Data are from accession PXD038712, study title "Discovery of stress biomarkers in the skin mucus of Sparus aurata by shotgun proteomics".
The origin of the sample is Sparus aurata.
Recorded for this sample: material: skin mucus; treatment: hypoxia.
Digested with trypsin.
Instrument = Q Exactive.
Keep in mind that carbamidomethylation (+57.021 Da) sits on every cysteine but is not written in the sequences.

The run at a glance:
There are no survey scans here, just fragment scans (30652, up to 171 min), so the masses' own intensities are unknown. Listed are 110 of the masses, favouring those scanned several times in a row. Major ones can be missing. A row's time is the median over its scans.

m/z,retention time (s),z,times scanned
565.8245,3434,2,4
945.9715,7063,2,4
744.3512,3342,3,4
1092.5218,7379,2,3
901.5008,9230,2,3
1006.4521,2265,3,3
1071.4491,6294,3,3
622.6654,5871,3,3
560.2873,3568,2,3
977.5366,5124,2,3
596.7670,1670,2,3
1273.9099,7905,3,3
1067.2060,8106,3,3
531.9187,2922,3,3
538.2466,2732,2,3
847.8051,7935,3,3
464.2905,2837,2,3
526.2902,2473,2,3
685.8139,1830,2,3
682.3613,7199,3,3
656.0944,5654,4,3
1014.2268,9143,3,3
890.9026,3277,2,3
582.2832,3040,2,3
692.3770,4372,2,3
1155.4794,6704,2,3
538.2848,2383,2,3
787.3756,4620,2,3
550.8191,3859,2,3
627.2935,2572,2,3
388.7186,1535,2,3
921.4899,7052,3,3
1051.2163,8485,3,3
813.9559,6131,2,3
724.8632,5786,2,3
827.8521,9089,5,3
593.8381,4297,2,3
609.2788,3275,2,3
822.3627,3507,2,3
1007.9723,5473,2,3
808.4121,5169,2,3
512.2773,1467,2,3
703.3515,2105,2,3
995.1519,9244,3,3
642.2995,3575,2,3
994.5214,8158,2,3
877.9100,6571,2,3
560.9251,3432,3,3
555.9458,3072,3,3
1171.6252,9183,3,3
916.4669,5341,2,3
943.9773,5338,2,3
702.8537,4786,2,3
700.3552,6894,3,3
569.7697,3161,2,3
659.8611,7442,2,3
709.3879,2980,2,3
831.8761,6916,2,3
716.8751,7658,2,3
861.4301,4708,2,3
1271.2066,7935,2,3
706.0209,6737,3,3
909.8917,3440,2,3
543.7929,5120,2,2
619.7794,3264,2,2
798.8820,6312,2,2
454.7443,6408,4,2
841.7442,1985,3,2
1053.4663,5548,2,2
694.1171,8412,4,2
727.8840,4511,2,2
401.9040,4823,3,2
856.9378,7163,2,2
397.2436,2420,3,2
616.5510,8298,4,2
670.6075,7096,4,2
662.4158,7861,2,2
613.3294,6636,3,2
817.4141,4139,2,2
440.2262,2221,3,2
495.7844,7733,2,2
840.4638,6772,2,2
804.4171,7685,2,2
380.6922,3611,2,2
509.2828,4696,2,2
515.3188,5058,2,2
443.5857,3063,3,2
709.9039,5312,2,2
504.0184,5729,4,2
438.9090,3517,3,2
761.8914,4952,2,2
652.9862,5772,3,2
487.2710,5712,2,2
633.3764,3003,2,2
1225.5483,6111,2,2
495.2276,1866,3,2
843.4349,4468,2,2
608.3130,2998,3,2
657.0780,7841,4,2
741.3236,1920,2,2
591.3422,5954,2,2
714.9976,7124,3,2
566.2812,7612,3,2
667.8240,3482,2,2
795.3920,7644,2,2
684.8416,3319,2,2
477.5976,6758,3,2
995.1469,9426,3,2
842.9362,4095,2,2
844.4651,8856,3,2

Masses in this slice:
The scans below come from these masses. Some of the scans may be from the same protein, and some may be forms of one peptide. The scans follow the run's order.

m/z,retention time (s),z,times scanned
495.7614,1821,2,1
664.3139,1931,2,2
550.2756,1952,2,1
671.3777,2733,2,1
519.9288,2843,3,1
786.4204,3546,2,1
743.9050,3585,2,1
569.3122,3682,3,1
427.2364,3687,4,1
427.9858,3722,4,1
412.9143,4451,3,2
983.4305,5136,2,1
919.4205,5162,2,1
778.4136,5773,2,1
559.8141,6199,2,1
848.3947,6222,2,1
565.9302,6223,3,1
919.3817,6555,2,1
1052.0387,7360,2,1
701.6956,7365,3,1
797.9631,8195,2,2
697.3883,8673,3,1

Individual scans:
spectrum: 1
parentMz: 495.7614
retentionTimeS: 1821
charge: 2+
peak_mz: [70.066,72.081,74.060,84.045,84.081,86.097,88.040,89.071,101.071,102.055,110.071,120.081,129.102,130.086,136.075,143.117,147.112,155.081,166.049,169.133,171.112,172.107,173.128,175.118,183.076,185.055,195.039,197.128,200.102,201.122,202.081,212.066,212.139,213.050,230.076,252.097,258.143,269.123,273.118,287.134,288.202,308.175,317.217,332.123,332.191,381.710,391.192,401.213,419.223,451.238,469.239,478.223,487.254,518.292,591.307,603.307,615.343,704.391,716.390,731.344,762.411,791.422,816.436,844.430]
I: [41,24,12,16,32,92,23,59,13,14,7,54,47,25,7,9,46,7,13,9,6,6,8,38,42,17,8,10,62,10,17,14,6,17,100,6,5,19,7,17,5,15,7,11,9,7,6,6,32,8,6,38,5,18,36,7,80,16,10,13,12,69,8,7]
Peptide candidates:
  AQSLISTDR, highly likely, 90%
From: Proteasome 26S subunit, non-ATPase 11b (PSMD11, A0A671XNT5)
Fragment annotation:
175.118	y1
391.192	y3
478.223	y4
591.307	y5
704.391	y6
791.422	y7
200.102	b2
287.134	b3
273.118	y2-NH3
451.238	y8-H2O++
183.076	b2-NH3
269.123	b3-H2O
172.107	a2
74.060	T immonium
84.045	Q-NH3 immonium
86.097	L/I immonium
88.040	D immonium
101.071	Q immonium
Apparently also in the isolation window: DNFPVSGQK, charge 2, m/z 496.25; its peaks: y1 147.112, b2 230.076, y3 332.191, y4 419.223, y5 518.292, y6 615.343, y7 762.411

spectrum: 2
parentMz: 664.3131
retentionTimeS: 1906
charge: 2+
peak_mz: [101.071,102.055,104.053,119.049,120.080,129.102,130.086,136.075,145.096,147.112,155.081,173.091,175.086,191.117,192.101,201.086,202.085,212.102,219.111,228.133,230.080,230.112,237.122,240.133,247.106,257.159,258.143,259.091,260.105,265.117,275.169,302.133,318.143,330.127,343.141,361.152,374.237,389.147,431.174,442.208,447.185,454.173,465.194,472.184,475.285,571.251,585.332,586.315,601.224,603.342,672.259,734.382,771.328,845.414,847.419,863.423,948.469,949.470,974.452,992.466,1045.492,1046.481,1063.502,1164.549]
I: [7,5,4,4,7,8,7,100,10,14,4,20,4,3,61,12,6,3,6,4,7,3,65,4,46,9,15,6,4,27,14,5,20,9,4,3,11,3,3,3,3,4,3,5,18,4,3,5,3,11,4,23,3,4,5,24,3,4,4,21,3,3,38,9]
Peptide candidates:
  YTAEEMQTVQK, almost certain, 99%
From: a variant or close relative of AIG1-type G domain-containing protein (A0A671V8N3)
Fragment annotation:
147.112	y1
275.169	y2
374.237	y3
475.285	y4
603.342	y5
734.382	y6
863.423	y7
992.466	y8
1063.502	y9
1164.549	y10
265.117	b2
465.194	b4
129.102	y1-H2O
130.086	y1-NH3
257.159	y2-H2O
258.143	y2-NH3
585.332	y5-H2O
586.315	y5-NH3
845.414	y7-H2O
974.452	y8-H2O
1045.492	y9-H2O
1046.481	y9-NH3
247.106	b2-H2O
318.143	b3-H2O
447.185	b4-H2O
237.122	a2
145.096	TA-CO internal
155.081	TA-H2O internal
173.091	TA internal
201.086	AE internal
212.102	QT-H2O internal
228.133	VQ internal
230.112	QT internal
259.091	EE internal
260.105	MQ internal
302.133	TAE internal
330.127	AEE internal
343.141	MQT-H2O internal
361.152	MQT internal
389.147	EMQ internal
431.174	TAEE internal
101.071	Q immonium
102.055	E immonium
104.053	M immonium
136.075	Y immonium

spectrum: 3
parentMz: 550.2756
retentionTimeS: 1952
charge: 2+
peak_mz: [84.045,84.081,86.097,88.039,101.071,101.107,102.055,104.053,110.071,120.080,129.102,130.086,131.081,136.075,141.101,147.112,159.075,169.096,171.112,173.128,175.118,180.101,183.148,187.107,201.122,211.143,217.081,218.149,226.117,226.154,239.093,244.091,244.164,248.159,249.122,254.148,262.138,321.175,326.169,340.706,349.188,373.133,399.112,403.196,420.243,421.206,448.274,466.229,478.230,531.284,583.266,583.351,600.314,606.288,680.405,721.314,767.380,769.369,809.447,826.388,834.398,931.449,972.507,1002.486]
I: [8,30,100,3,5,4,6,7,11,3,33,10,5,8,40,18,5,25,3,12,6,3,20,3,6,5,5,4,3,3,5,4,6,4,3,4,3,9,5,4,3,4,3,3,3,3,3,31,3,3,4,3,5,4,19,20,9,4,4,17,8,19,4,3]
Peptide candidates:
  PAPIDQEMAK, almost certain, 99%
From: Serine--tRNA ligase, cytoplasmic (SARS1, A0A671UBC4)
Fragment annotation:
147.112	y1
218.149	y2
349.188	y3
478.230	y4
606.288	y5
721.314	y6
834.398	y7
931.449	y8
466.229	y8++
1002.486	y9
169.096	b2
129.102	y1-H2O
130.086	y1-NH3
201.122	y2-NH3
141.101	a2
183.148	PI-CO internal
211.143	PI internal
244.091	DQ internal
326.169	PID internal
373.133	DQE internal
583.266	PIDQE internal
84.045	E-H2O immonium
84.081	K-NH3 immonium
86.097	L/I immonium
88.039	D immonium
101.071	Q immonium
101.107	K immonium
102.055	E immonium
104.053	M immonium

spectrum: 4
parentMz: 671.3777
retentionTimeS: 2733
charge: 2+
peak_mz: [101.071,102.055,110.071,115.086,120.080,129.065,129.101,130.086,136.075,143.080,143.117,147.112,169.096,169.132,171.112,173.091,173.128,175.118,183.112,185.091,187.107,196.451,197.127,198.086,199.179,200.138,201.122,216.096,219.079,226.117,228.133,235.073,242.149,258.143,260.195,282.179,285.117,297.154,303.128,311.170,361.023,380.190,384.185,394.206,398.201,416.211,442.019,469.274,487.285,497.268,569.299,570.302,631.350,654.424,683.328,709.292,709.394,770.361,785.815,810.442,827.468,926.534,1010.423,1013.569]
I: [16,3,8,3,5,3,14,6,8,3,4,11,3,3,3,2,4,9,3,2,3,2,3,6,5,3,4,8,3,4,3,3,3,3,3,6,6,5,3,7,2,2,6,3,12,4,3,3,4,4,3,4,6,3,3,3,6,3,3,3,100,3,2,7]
Peptide candidates:
  LSQSVPVGGTIQR, almost certain, 99%
From: trypsin (LOC115591195, A0A671UF07)
Fragment annotation:
175.118	y1
631.350	y6
827.468	y8
926.534	y9
1013.569	y10
201.122	b2
416.211	b4
810.442	y8-NH3
183.112	b2-H2O
311.170	b3-H2O
398.201	b4-H2O
497.268	b5-H2O
173.128	a2
169.096	SV-H2O internal
169.132	VP-CO internal
187.107	SV internal
197.127	VP internal
198.086	SQ-H2O internal
216.096	SQ internal
242.149	IQ internal
285.117	SQS-H2O internal
303.128	SQS internal
101.071	Q immonium

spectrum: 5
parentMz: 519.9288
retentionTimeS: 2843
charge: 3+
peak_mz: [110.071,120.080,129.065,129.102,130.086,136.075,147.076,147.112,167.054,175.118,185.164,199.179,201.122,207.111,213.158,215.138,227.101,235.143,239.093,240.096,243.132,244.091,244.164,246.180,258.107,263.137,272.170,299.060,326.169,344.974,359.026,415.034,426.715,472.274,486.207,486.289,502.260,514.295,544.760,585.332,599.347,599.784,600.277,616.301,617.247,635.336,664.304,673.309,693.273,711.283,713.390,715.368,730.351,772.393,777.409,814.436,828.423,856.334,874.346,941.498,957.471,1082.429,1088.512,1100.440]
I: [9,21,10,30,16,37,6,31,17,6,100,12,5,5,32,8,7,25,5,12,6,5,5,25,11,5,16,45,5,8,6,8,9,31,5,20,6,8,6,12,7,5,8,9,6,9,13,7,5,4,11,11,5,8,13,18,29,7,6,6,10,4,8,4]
Peptide candidates:
  VIEQMGQHYPEVK, almost certain, 99%
From: RNA helicase (DDX19B, A0A671WUJ4)
Fragment annotation:
147.112	y1
246.180	y2
472.274	y4
635.336	y5
772.393	y6
957.471	y8
1088.512	y9
544.760	y9++
673.309	y11++
213.158	b2
129.102	y1-H2O
130.086	y1-NH3
599.784	y10-H2O++
600.277	y10-NH3++
664.304	y11-H2O++
185.164	a2
215.138	IE-CO internal
227.101	PE internal
240.096	EQ-H2O internal
243.132	IE internal
258.107	EQ internal
326.169	PEV internal
486.207	GQHY internal
110.071	H immonium
136.075	Y immonium

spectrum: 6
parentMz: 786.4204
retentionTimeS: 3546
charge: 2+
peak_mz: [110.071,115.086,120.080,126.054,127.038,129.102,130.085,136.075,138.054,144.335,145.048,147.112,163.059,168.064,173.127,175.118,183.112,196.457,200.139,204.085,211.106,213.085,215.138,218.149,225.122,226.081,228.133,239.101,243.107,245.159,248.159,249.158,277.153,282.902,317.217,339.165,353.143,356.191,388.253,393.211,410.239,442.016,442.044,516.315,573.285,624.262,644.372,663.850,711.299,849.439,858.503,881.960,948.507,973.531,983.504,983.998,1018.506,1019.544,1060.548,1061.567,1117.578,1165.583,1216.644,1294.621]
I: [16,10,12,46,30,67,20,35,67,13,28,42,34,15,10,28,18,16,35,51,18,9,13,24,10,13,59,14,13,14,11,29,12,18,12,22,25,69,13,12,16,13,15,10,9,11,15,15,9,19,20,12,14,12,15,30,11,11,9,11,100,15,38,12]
Peptide candidates:
  LNQVGSDTLQQAVAK, almost certain, 99%
From: RNA polymerase I subunit E (polr1e, A0A671UFC8)
Fragment annotation:
147.112	y1
218.149	y2
317.217	y3
388.253	y4
516.315	y5
644.372	y6
858.503	y8
973.531	y9
1060.548	y10
1117.578	y11
1216.644	y12
228.133	b2
356.191	b3
129.102	y1-H2O
130.085	y1-NH3
663.850	y13-H2O++
211.106	b2-NH3
339.165	b3-NH3
200.139	a2

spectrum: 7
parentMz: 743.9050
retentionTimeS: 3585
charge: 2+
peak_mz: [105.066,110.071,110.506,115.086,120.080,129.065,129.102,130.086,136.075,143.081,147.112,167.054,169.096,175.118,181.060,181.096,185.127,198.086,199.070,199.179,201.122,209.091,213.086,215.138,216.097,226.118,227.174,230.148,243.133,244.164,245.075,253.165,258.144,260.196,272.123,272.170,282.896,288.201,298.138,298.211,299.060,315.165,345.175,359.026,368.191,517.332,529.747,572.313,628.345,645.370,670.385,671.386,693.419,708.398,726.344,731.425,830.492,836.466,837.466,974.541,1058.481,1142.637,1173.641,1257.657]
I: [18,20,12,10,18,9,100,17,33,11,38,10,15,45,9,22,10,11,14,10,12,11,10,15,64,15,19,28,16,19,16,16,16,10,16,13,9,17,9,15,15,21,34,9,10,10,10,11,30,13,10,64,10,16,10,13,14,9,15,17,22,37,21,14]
Peptide candidates:
  TKDPSQVTELLQK, highly likely, 90%
From: AIG1-type G domain-containing protein (A0A671V8N3)
Fragment annotation:
147.112	y1
731.425	y6
830.492	y7
1142.637	y10
1257.657	y11
230.148	b2
345.175	b3
129.102	y1-H2O
130.086	y1-NH3
258.144	y2-NH3

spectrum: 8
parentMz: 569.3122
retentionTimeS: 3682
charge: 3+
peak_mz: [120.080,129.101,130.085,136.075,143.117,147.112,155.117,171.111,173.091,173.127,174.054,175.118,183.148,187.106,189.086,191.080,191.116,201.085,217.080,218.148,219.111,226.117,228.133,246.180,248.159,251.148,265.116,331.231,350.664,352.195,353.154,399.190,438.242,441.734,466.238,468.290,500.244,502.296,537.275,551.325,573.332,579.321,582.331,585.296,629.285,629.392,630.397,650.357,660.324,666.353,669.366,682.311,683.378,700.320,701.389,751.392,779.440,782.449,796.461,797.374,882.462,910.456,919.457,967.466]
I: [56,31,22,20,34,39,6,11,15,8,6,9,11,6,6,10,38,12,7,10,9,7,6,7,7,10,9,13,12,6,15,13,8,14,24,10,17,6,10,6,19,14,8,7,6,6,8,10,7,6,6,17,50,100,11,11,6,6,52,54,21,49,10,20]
Peptide candidates:
  AELRDDPIINTHLAK, almost certain, 99%
From: Proteasome 26S subunit, non-ATPase 11b (PSMD11, A0A671XNT5)
Fragment annotation:
147.112	y1
218.148	y2
331.231	y3
468.290	y4
683.378	y6
796.461	y7
201.085	b2
585.296	b5
700.320	b6
350.664	b6++
797.374	b7
399.190	b7++
910.456	b8
129.101	y1-H2O
130.085	y1-NH3
551.325	y5-H2O
666.353	y6-NH3
779.440	y7-NH3
682.311	b6-H2O
173.091	a2
882.462	a8
228.133	IN internal
251.148	HL internal
352.195	THL internal
353.154	NTH internal
466.238	INTH internal
500.244	LRDD internal

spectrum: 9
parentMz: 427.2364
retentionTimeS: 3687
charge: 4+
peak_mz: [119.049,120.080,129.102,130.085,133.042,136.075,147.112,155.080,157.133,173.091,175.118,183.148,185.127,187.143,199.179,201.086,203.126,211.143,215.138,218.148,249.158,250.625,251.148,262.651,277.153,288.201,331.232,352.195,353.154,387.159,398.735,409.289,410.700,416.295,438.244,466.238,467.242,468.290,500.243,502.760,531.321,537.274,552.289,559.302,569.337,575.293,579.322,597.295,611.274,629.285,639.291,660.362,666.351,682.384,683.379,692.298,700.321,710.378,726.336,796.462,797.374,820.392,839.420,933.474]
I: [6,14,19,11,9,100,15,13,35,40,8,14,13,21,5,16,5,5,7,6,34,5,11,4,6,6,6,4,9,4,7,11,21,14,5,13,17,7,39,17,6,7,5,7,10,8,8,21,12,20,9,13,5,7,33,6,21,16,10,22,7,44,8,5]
The same neutral mass as scan 8, at another charge and at about the same time. Recurring here: scan 8's b6, b7, y1, y2, y3, y4, y6 and y7.
Peptide candidates:
  AELRDDPIINTHLAK, almost certain, 99%
From: Proteasome 26S subunit, non-ATPase 11b (PSMD11, A0A671XNT5)
Fragment annotation:
147.112	y1
218.148	y2
331.232	y3
468.290	y4
569.337	y5
683.379	y6
796.462	y7
398.735	y7++
201.086	b2
700.321	b6
797.374	b7
129.102	y1-H2O
130.085	y1-NH3
666.351	y6-NH3
173.091	a2
352.195	THL internal
353.154	NTH internal
387.159	RDD internal
466.238	INTH internal
500.243	LRDD internal
Apparently also in the isolation window: YLAICEDLRK, charge 3, m/z 427.56; its peaks: b2 277.153, y3 416.295, y4 531.321, y5 660.362, y6 820.392, y7 933.474

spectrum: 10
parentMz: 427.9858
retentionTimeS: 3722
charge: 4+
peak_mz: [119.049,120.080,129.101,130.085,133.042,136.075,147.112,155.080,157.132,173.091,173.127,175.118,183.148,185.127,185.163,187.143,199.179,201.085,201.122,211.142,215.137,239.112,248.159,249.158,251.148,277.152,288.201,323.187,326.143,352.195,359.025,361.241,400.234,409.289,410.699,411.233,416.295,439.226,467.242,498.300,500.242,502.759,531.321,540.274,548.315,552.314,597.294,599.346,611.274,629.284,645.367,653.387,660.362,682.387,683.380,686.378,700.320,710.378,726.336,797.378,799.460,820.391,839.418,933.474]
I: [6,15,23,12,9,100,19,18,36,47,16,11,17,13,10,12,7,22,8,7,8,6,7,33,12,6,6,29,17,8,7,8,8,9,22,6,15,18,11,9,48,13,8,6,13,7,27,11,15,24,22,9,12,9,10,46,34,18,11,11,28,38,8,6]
Peptide candidates:
  AELRDDPIISTHLTK, almost certain, 99%
From: a variant or close relative of Proteasome 26S subunit, non-ATPase 11b (PSMD11, A0A671XNT5)
Fragment annotation:
147.112	y1
248.159	y2
361.241	y3
498.300	y4
599.346	y5
686.378	y6
799.460	y7
400.234	y7++
201.085	b2
700.320	b6
797.378	b7
129.101	y1-H2O
130.085	y1-NH3
173.091	a2
326.143	STH internal
352.195	THL internal
439.226	ISTH internal
500.242	LRDD internal
Apparently also in the isolation window: YLAICEDLRK, charge 3, m/z 427.56; its peaks: b2 277.152, y3 416.295, y4 531.321, y5 660.362, y6 820.391, y7 933.474

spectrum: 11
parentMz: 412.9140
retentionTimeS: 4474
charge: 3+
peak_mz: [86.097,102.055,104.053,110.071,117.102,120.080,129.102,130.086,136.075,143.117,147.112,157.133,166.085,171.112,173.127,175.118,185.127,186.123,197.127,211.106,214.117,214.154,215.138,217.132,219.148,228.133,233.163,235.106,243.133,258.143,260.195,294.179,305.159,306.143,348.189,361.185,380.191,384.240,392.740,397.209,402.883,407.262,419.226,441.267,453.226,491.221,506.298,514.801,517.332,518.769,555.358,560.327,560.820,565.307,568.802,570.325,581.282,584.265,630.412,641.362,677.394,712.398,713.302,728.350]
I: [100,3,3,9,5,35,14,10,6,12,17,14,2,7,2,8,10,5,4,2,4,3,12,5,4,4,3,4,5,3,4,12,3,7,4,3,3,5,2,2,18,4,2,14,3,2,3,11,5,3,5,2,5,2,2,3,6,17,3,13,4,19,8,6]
Peptide candidates:
  VQIEHISGLIK, almost certain, 99%
From: Proteasome 26S subunit, non-ATPase 11b (PSMD11, A0A671XNT5)
Fragment annotation:
147.112	y1
260.195	y2
517.332	y5
630.412	y6
384.240	y7++
228.133	b2
129.102	y1-H2O
130.086	y1-NH3
560.327	y10-H2O++
560.820	y10-NH3++
211.106	b2-NH3
258.143	ISG internal
380.191	IEH internal
86.097	L/I immonium
102.055	E immonium
110.071	H immonium

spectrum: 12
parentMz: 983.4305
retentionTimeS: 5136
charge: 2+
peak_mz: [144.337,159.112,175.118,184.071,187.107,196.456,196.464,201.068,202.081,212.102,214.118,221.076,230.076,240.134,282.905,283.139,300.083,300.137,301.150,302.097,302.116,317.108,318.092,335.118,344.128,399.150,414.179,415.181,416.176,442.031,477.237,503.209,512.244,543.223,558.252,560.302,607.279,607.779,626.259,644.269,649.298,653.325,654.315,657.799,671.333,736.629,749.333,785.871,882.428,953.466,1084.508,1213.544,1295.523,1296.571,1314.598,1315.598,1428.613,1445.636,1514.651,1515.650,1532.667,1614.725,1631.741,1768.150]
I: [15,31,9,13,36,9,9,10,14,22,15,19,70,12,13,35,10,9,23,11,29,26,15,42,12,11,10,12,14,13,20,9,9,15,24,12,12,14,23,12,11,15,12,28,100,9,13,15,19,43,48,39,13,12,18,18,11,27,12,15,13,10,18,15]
Peptide candidates:
  KQEGDLPNAMETMSVNDS, almost certain, 99%
From: Serine--tRNA ligase, cytoplasmic (SARS1, A0A671UBC4)
Fragment annotation:
221.076	y2
335.118	y3
1295.523	y12
558.252	b5
671.333	b6
882.428	b8
953.466	b9
477.237	b9++
1084.508	b10
1213.544	b11
607.279	b11++
1314.598	b12
657.799	b12++
1445.636	b13
1532.667	b14
1631.741	b15
317.108	y3-H2O
318.092	y3-NH3
416.176	y4-H2O
503.209	y5-H2O
240.134	b2-NH3
653.325	b6-H2O
654.315	b6-NH3
1296.571	b12-H2O
1428.613	b13-NH3
1514.651	b14-H2O
1515.650	b14-NH3
1614.725	b15-NH3
159.112	SV-CO internal
187.107	SV internal
202.081	ND-CO internal
212.102	PN internal
214.118	VN internal
230.076	ND internal
283.139	PNA internal
301.150	SVN internal
302.097	EGD internal
414.179	PNAM internal
415.181	EGDL internal
543.223	PNAME internal
644.269	PNAMET internal
607.779	b11++ isotope
1315.598	b12 isotope

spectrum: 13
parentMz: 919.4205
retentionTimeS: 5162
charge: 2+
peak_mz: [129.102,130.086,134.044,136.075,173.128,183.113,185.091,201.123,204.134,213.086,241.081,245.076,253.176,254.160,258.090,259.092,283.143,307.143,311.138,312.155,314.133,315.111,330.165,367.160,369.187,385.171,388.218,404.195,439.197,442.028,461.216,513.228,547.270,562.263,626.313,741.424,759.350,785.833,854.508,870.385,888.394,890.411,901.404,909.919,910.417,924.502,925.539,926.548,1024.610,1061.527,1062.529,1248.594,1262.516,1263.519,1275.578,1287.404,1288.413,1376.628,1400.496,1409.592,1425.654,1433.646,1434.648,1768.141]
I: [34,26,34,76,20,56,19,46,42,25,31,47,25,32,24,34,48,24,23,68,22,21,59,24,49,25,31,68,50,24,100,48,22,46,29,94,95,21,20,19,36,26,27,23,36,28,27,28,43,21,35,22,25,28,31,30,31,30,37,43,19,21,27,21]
Peptide candidates:
  VTEVFDCVEPDDVEGK, highly likely, 90%
From: Histone acetyltransferase type B catalytic subunit (HAT1, A0A671YRA1)
Fragment annotation:
204.134	y2
547.270	y5
759.350	y7
888.394	y8
1262.516	y11
1409.592	y12
201.123	b2
330.165	b3
129.102	y1-H2O
130.086	y1-NH3
870.385	y8-H2O
183.113	b2-H2O
312.155	b3-H2O
173.128	a2
1263.519	y11 isotope

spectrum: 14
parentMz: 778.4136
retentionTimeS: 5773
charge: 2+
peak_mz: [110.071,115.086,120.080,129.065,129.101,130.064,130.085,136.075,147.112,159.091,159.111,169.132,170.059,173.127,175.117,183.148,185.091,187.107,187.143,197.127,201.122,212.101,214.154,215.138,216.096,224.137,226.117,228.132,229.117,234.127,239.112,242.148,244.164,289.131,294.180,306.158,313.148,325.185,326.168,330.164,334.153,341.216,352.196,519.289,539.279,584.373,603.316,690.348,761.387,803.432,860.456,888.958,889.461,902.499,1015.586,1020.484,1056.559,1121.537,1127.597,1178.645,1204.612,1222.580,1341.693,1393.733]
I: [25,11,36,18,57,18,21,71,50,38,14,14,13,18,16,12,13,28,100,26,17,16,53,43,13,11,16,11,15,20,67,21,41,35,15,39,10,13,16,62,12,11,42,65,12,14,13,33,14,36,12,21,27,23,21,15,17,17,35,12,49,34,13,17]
Peptide candidates:
  TLDVSDNNIVQLPK, highly likely, 90%
From: Leucine rich repeat and sterile alpha motif containing 1 (LRSAM1, A0A671V291)
Fragment annotation:
147.112	y1
244.164	y2
584.373	y5
1127.597	y10
1341.693	y12
215.138	b2
330.164	b3
129.101	y1-H2O
130.085	y1-NH3
197.127	b2-H2O
187.143	a2
341.216	IVQ internal
Apparently also in the isolation window: WFTTCVNQPQFK, charge 2, m/z 778.37; its peaks: y2 294.180, b2 334.153, y4 519.289, y6 761.387, y7 860.456, y8 1020.484, y9 1121.537, y10 1222.580

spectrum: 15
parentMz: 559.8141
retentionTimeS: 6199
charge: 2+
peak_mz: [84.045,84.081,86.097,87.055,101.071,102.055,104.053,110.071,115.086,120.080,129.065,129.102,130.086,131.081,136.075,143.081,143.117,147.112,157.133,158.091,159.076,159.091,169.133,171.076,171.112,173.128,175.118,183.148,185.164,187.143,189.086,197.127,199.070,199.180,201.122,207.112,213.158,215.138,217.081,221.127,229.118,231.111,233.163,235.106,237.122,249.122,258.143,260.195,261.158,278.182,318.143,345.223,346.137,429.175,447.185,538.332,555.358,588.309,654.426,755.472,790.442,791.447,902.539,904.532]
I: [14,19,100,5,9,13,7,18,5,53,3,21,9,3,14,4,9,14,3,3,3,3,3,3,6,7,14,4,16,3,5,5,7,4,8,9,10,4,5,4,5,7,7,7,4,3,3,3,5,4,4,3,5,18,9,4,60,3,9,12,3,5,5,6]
Peptide candidates:
  ESFTVPLGLR, almost certain, 99%
From: 5'-3' exoribonuclease 1 (XRN1, A0A671WIT7)
Fragment annotation:
175.118	y1
345.223	y3
555.358	y5
278.182	y5++
654.426	y6
755.472	y7
902.539	y8
217.081	b2
158.091	y1-NH3
538.332	y5-NH3
199.070	b2-H2O
346.137	b3-H2O
447.185	b4-H2O
102.055	a1
189.086	a2
143.117	LG-CO internal
169.133	VP-CO internal
171.112	LG internal
173.128	TV-CO internal
197.127	VP internal
201.122	TV internal
207.112	SF-CO internal
221.127	FT-CO internal
231.111	FT-H2O internal
235.106	SF internal
249.122	FT internal
84.045	E-H2O immonium
86.097	L/I immonium
120.080	F immonium

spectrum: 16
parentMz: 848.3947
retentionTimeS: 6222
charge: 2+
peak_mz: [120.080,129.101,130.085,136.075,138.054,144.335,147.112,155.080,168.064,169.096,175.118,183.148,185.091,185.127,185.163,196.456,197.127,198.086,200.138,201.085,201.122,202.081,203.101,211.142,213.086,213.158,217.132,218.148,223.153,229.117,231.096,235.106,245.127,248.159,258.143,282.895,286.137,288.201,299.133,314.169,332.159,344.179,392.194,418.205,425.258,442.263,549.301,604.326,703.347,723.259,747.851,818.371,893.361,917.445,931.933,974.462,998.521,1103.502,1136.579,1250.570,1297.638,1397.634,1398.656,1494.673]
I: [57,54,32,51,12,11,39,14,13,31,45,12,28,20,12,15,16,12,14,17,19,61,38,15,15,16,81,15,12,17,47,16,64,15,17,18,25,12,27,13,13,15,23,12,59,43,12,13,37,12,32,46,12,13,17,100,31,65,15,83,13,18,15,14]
Peptide candidates:
  SNPFFEGVDYDHIR, almost certain, 99%
From: non-specific serine/threonine protein kinase (STK38, A0A671VT25)
Fragment annotation:
175.118	y1
288.201	y2
425.258	y3
703.347	y5
818.371	y6
917.445	y7
974.462	y8
1103.502	y9
1250.570	y10
1397.634	y11
747.851	y12++
202.081	b2
299.133	b3
217.132	PF-CO internal
245.127	PF internal
286.137	EGV internal
392.194	PFF internal
120.080	F immonium
136.075	Y immonium

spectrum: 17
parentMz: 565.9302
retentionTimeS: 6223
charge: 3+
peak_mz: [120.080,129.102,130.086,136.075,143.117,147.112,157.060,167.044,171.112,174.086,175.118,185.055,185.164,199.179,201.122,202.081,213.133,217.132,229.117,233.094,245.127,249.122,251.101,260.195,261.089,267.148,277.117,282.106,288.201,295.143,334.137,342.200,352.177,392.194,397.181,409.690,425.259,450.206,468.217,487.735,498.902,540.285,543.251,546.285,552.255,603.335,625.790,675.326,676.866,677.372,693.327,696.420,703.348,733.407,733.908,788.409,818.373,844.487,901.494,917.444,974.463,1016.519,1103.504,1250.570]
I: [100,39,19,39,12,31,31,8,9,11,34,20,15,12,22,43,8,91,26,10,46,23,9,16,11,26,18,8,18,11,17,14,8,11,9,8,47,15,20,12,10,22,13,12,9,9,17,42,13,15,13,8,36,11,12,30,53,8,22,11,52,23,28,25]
The same neutral mass as scan 16, in a different charge state and at about the same time. The peaks in common include that scan's y2, y3, y5, y6, y7, y8, y9 and y10.
Peptide candidates:
  SNPFFEGVDYDHIR, almost certain, 99%
From: non-specific serine/threonine protein kinase (STK38, A0A671VT25)
Fragment annotation:
175.118	y1
288.201	y2
425.259	y3
213.133	y3++
540.285	y4
703.348	y5
352.177	y5++
818.373	y6
409.690	y6++
917.444	y7
974.463	y8
487.735	y8++
1103.504	y9
552.255	y9++
1250.570	y10
625.790	y10++
498.902	y12+++
202.081	b2
543.251	y9-H2O++
185.055	b2-NH3
282.106	b3-NH3
174.086	a2
217.132	PF-CO internal
245.127	PF internal
249.122	FE-CO internal
267.148	FF-CO internal
277.117	FE internal
295.143	FF internal
334.137	FEG internal
392.194	PFF internal
120.080	F immonium
136.075	Y immonium

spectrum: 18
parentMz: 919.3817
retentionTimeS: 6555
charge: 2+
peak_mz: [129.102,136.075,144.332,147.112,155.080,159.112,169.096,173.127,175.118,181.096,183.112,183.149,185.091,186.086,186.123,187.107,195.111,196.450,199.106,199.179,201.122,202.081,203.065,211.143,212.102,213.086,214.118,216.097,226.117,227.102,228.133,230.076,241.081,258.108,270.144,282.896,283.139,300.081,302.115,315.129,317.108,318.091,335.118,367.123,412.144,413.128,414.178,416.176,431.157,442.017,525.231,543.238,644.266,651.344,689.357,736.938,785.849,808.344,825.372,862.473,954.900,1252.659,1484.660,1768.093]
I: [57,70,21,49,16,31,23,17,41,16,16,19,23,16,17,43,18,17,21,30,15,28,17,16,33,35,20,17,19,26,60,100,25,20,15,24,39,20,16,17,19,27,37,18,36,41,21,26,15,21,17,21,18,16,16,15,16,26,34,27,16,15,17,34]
Relative to scan 12, this peptide measures about 128.10 Da lighter. The peaks in common include scan 12's y3. Shifted by that mass: scan 12's b6 to 543.238 (b5 here), b9 to 825.372 (b8 here).
Peptide candidates:
  QEGDLPNAMETMSVNDS, highly likely, 90%
From: Serine--tRNA ligase, cytoplasmic (SARS1, A0A671UBC4)
Fragment annotation:
335.118	y3
258.108	b2
315.129	b3
543.238	b5
825.372	b8
203.065	y2-H2O
317.108	y3-H2O
318.091	y3-NH3
416.176	y4-H2O
241.081	b2-NH3
412.144	b4-H2O
413.128	b4-NH3
525.231	b5-H2O
808.344	b8-NH3
283.139	PNA internal
414.178	PNAM internal
644.266	PNAMET internal

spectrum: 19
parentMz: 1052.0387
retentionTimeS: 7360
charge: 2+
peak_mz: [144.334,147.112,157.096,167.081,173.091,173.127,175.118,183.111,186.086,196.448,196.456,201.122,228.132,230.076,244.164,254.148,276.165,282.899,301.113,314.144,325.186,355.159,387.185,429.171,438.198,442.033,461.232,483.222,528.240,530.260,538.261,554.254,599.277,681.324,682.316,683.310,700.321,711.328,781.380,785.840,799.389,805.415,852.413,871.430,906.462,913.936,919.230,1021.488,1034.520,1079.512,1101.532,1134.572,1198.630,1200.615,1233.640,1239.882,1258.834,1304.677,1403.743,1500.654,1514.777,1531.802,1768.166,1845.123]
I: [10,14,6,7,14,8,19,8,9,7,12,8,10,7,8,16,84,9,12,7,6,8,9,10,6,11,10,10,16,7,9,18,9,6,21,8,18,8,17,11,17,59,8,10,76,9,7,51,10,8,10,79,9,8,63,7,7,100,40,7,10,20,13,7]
Peptide candidates:
  ATVDGQQVAVIDTPGLFDTR, almost certain, 99%
From: a variant or close relative of AIG1-type G domain-containing protein (A0A671V8N3)
Fragment annotation:
175.118	y1
276.165	y2
538.261	y4
805.415	y7
906.462	y8
1021.488	y9
1134.572	y10
1233.640	y11
1304.677	y12
1403.743	y13
1531.802	y14
173.091	b2
387.185	b4
700.321	b7
799.389	b8
1514.777	y14-NH3
254.148	b3-H2O
554.254	b6-H2O
682.316	b7-H2O
781.380	b8-H2O
852.413	b9-H2O
244.164	a3
173.127	TV-CO internal
183.111	TV-H2O internal
186.086	GQ internal
201.122	TV internal
228.132	QV internal
301.113	DGQ internal
314.144	GQQ internal
429.171	DGQQ internal
530.260	PGLFD internal

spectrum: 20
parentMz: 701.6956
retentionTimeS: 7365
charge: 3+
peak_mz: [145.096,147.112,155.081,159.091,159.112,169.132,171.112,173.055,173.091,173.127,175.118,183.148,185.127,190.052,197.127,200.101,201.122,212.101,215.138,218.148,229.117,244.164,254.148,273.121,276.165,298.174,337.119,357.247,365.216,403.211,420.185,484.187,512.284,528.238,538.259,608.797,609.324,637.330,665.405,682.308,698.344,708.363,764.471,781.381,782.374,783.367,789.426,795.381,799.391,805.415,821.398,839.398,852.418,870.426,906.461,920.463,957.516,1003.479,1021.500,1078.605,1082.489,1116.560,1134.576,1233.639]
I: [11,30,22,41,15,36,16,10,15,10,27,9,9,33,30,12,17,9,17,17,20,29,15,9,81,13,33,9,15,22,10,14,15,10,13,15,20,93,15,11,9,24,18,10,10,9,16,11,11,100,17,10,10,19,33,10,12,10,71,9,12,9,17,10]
Same neutral mass as scan 19, in a different charge state and at about the same time. The peaks in common include that scan's b8, y1, y2, y4, y7, y8, y10 and y11.
Peptide candidates:
  ATVDGQQVAVIDTPGLFDTR, almost certain, 99%
From: a variant or close relative of AIG1-type G domain-containing protein (A0A671V8N3)
Fragment annotation:
175.118	y1
276.165	y2
538.259	y4
708.363	y6
805.415	y7
403.211	y7++
906.461	y8
1134.576	y10
1233.639	y11
173.091	b2
799.391	b8
870.426	b9
1003.479	y9-H2O
1116.560	y10-H2O
155.081	b2-H2O
254.148	b3-H2O
682.308	b7-H2O
781.381	b8-H2O
852.418	b9-H2O
145.096	a2
244.164	a3
171.112	VA internal
173.055	DG internal
173.127	TV-CO internal
201.122	TV internal
229.117	ID internal

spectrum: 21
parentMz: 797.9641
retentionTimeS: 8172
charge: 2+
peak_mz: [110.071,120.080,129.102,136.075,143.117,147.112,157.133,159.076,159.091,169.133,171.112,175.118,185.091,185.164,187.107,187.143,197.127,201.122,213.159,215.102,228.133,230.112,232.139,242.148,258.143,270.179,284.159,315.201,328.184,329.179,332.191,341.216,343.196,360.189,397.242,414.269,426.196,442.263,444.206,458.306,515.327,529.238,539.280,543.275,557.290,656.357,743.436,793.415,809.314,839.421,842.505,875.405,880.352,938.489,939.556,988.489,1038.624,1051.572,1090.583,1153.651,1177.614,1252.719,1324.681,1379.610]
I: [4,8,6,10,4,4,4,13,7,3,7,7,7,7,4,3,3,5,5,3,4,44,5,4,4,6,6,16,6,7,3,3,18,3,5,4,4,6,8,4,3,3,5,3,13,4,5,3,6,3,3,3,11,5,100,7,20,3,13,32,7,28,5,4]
Peptide candidates:
  TGAIVDVPVGVELLGR, almost certain, 99%
From: a variant or close relative of ATP synthase subunit alpha (ATP5F1A, A0A671TQ15)
Fragment annotation:
175.118	y1
232.139	y2
458.306	y4
743.436	y7
842.505	y8
939.556	y9
1038.624	y10
1153.651	y11
1252.719	y12
159.076	b2
230.112	b3
343.196	b4
442.263	b5
557.290	b6
656.357	b7
539.280	b6-H2O
315.201	a4
414.269	a5
143.117	LG-CO internal
169.133	VP-CO internal
171.112	LG internal
185.164	IV-CO internal
187.107	VD-CO internal
197.127	VP internal
213.159	IV internal
215.102	VD internal
242.148	GAI internal
328.184	IVD internal
341.216	GAIV internal

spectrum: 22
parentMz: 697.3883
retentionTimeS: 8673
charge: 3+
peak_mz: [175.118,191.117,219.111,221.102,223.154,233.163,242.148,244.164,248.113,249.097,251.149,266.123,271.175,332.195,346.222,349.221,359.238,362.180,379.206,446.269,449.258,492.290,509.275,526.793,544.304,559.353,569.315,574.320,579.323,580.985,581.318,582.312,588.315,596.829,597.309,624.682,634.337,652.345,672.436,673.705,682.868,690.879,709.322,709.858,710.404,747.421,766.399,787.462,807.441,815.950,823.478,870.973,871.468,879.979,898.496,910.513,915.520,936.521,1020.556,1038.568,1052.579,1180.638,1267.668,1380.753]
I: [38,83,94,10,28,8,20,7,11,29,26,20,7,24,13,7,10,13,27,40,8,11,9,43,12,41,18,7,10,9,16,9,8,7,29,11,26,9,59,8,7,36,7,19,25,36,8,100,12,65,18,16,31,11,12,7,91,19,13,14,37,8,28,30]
Peptide candidates:
  AFLQHILSQHQDLLSAIR, almost certain, 99%
From: ATP synthase subunit alpha (ATP5F1A, A0A671TQ15)
Fragment annotation:
175.118	y1
359.238	y3
446.269	y4
559.353	y5
672.436	y6
787.462	y7
915.520	y8
1052.579	y9
526.793	y9++
1180.638	y10
1267.668	y11
634.337	y11++
1380.753	y12
690.879	y12++
747.421	y13++
815.950	y14++
879.979	y15++
936.521	y16++
624.682	y16+++
673.705	y17+++
219.111	b2
332.195	b3
597.309	b5
823.478	b7
910.513	b8
1038.568	b9
588.315	b10++
652.345	b11++
709.858	b12++
766.399	b13++
271.175	y2-NH3
898.496	y8-NH3
449.258	y8-H2O++
582.312	y10-NH3++
807.441	y14-NH3++
870.973	y15-H2O++
871.468	y15-NH3++
1020.556	b9-H2O
191.117	a2
569.315	a5
223.154	HI-CO internal
242.148	LQ internal
251.149	HI internal
266.123	QH internal
379.206	LQH internal
492.290	LQHI internal

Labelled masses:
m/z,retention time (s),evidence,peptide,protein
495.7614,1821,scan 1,AQSLISTDR,PSMD11
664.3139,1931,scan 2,YTAEEMQTVQK,a variant or close relative of AIG1-type G domain-containing protein (A0A671V8N3)
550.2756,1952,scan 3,PAPIDQEMAK,SARS1
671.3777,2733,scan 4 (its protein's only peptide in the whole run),LSQSVPVGGTIQR,trypsin (A0A671UF07) (rests on one peptide)
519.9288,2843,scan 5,VIEQMGQHYPEVK,DDX19B
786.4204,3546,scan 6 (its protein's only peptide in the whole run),LNQVGSDTLQQAVAK,polr1e (rests on one peptide)
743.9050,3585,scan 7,TKDPSQVTELLQK,AIG1-type G domain-containing protein (A0A671V8N3)
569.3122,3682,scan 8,AELRDDPIINTHLAK,PSMD11
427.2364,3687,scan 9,AELRDDPIINTHLAK,PSMD11
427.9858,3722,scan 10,AELRDDPIISTHLTK,a variant or close relative of PSMD11
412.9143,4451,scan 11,VQIEHISGLIK,PSMD11
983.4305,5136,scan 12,KQEGDLPNAMETMSVNDS,SARS1
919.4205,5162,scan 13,VTEVFDCVEPDDVEGK,HAT1
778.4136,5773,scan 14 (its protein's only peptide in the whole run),TLDVSDNNIVQLPK,LRSAM1 (rests on one peptide)
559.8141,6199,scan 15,ESFTVPLGLR,XRN1
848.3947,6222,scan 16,SNPFFEGVDYDHIR,STK38
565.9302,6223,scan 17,SNPFFEGVDYDHIR,STK38
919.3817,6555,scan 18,QEGDLPNAMETMSVNDS,SARS1
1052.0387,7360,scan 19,ATVDGQQVAVIDTPGLFDTR,a variant or close relative of AIG1-type G domain-containing protein (A0A671V8N3)
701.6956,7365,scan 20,ATVDGQQVAVIDTPGLFDTR,a variant or close relative of AIG1-type G domain-containing protein (A0A671V8N3)
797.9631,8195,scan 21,TGAIVDVPVGVELLGR,a variant or close relative of ATP5F1A
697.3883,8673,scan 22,AFLQHILSQHQDLLSAIR,ATP5F1A

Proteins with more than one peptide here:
- Scans 1, 8, 9, 10 and 11: 4 peptides of Proteasome 26S subunit, non-ATPase 11b (PSMD11, A0A671XNT5) or of its close relatives.
- Scans 2, 7, 19 and 20: 3 peptides of AIG1-type G domain-containing protein (A0A671V8N3) or of its close relatives.
- Scans 3, 12 and 18: 3 peptides of Serine--tRNA ligase, cytoplasmic (SARS1, A0A671UBC4). These scans cover residues 515-524 and 536-553 of its 553 residues.
- Scans 21 and 22: 2 peptides of ATP synthase subunit alpha (ATP5F1A, A0A671TQ15) or of its close relatives.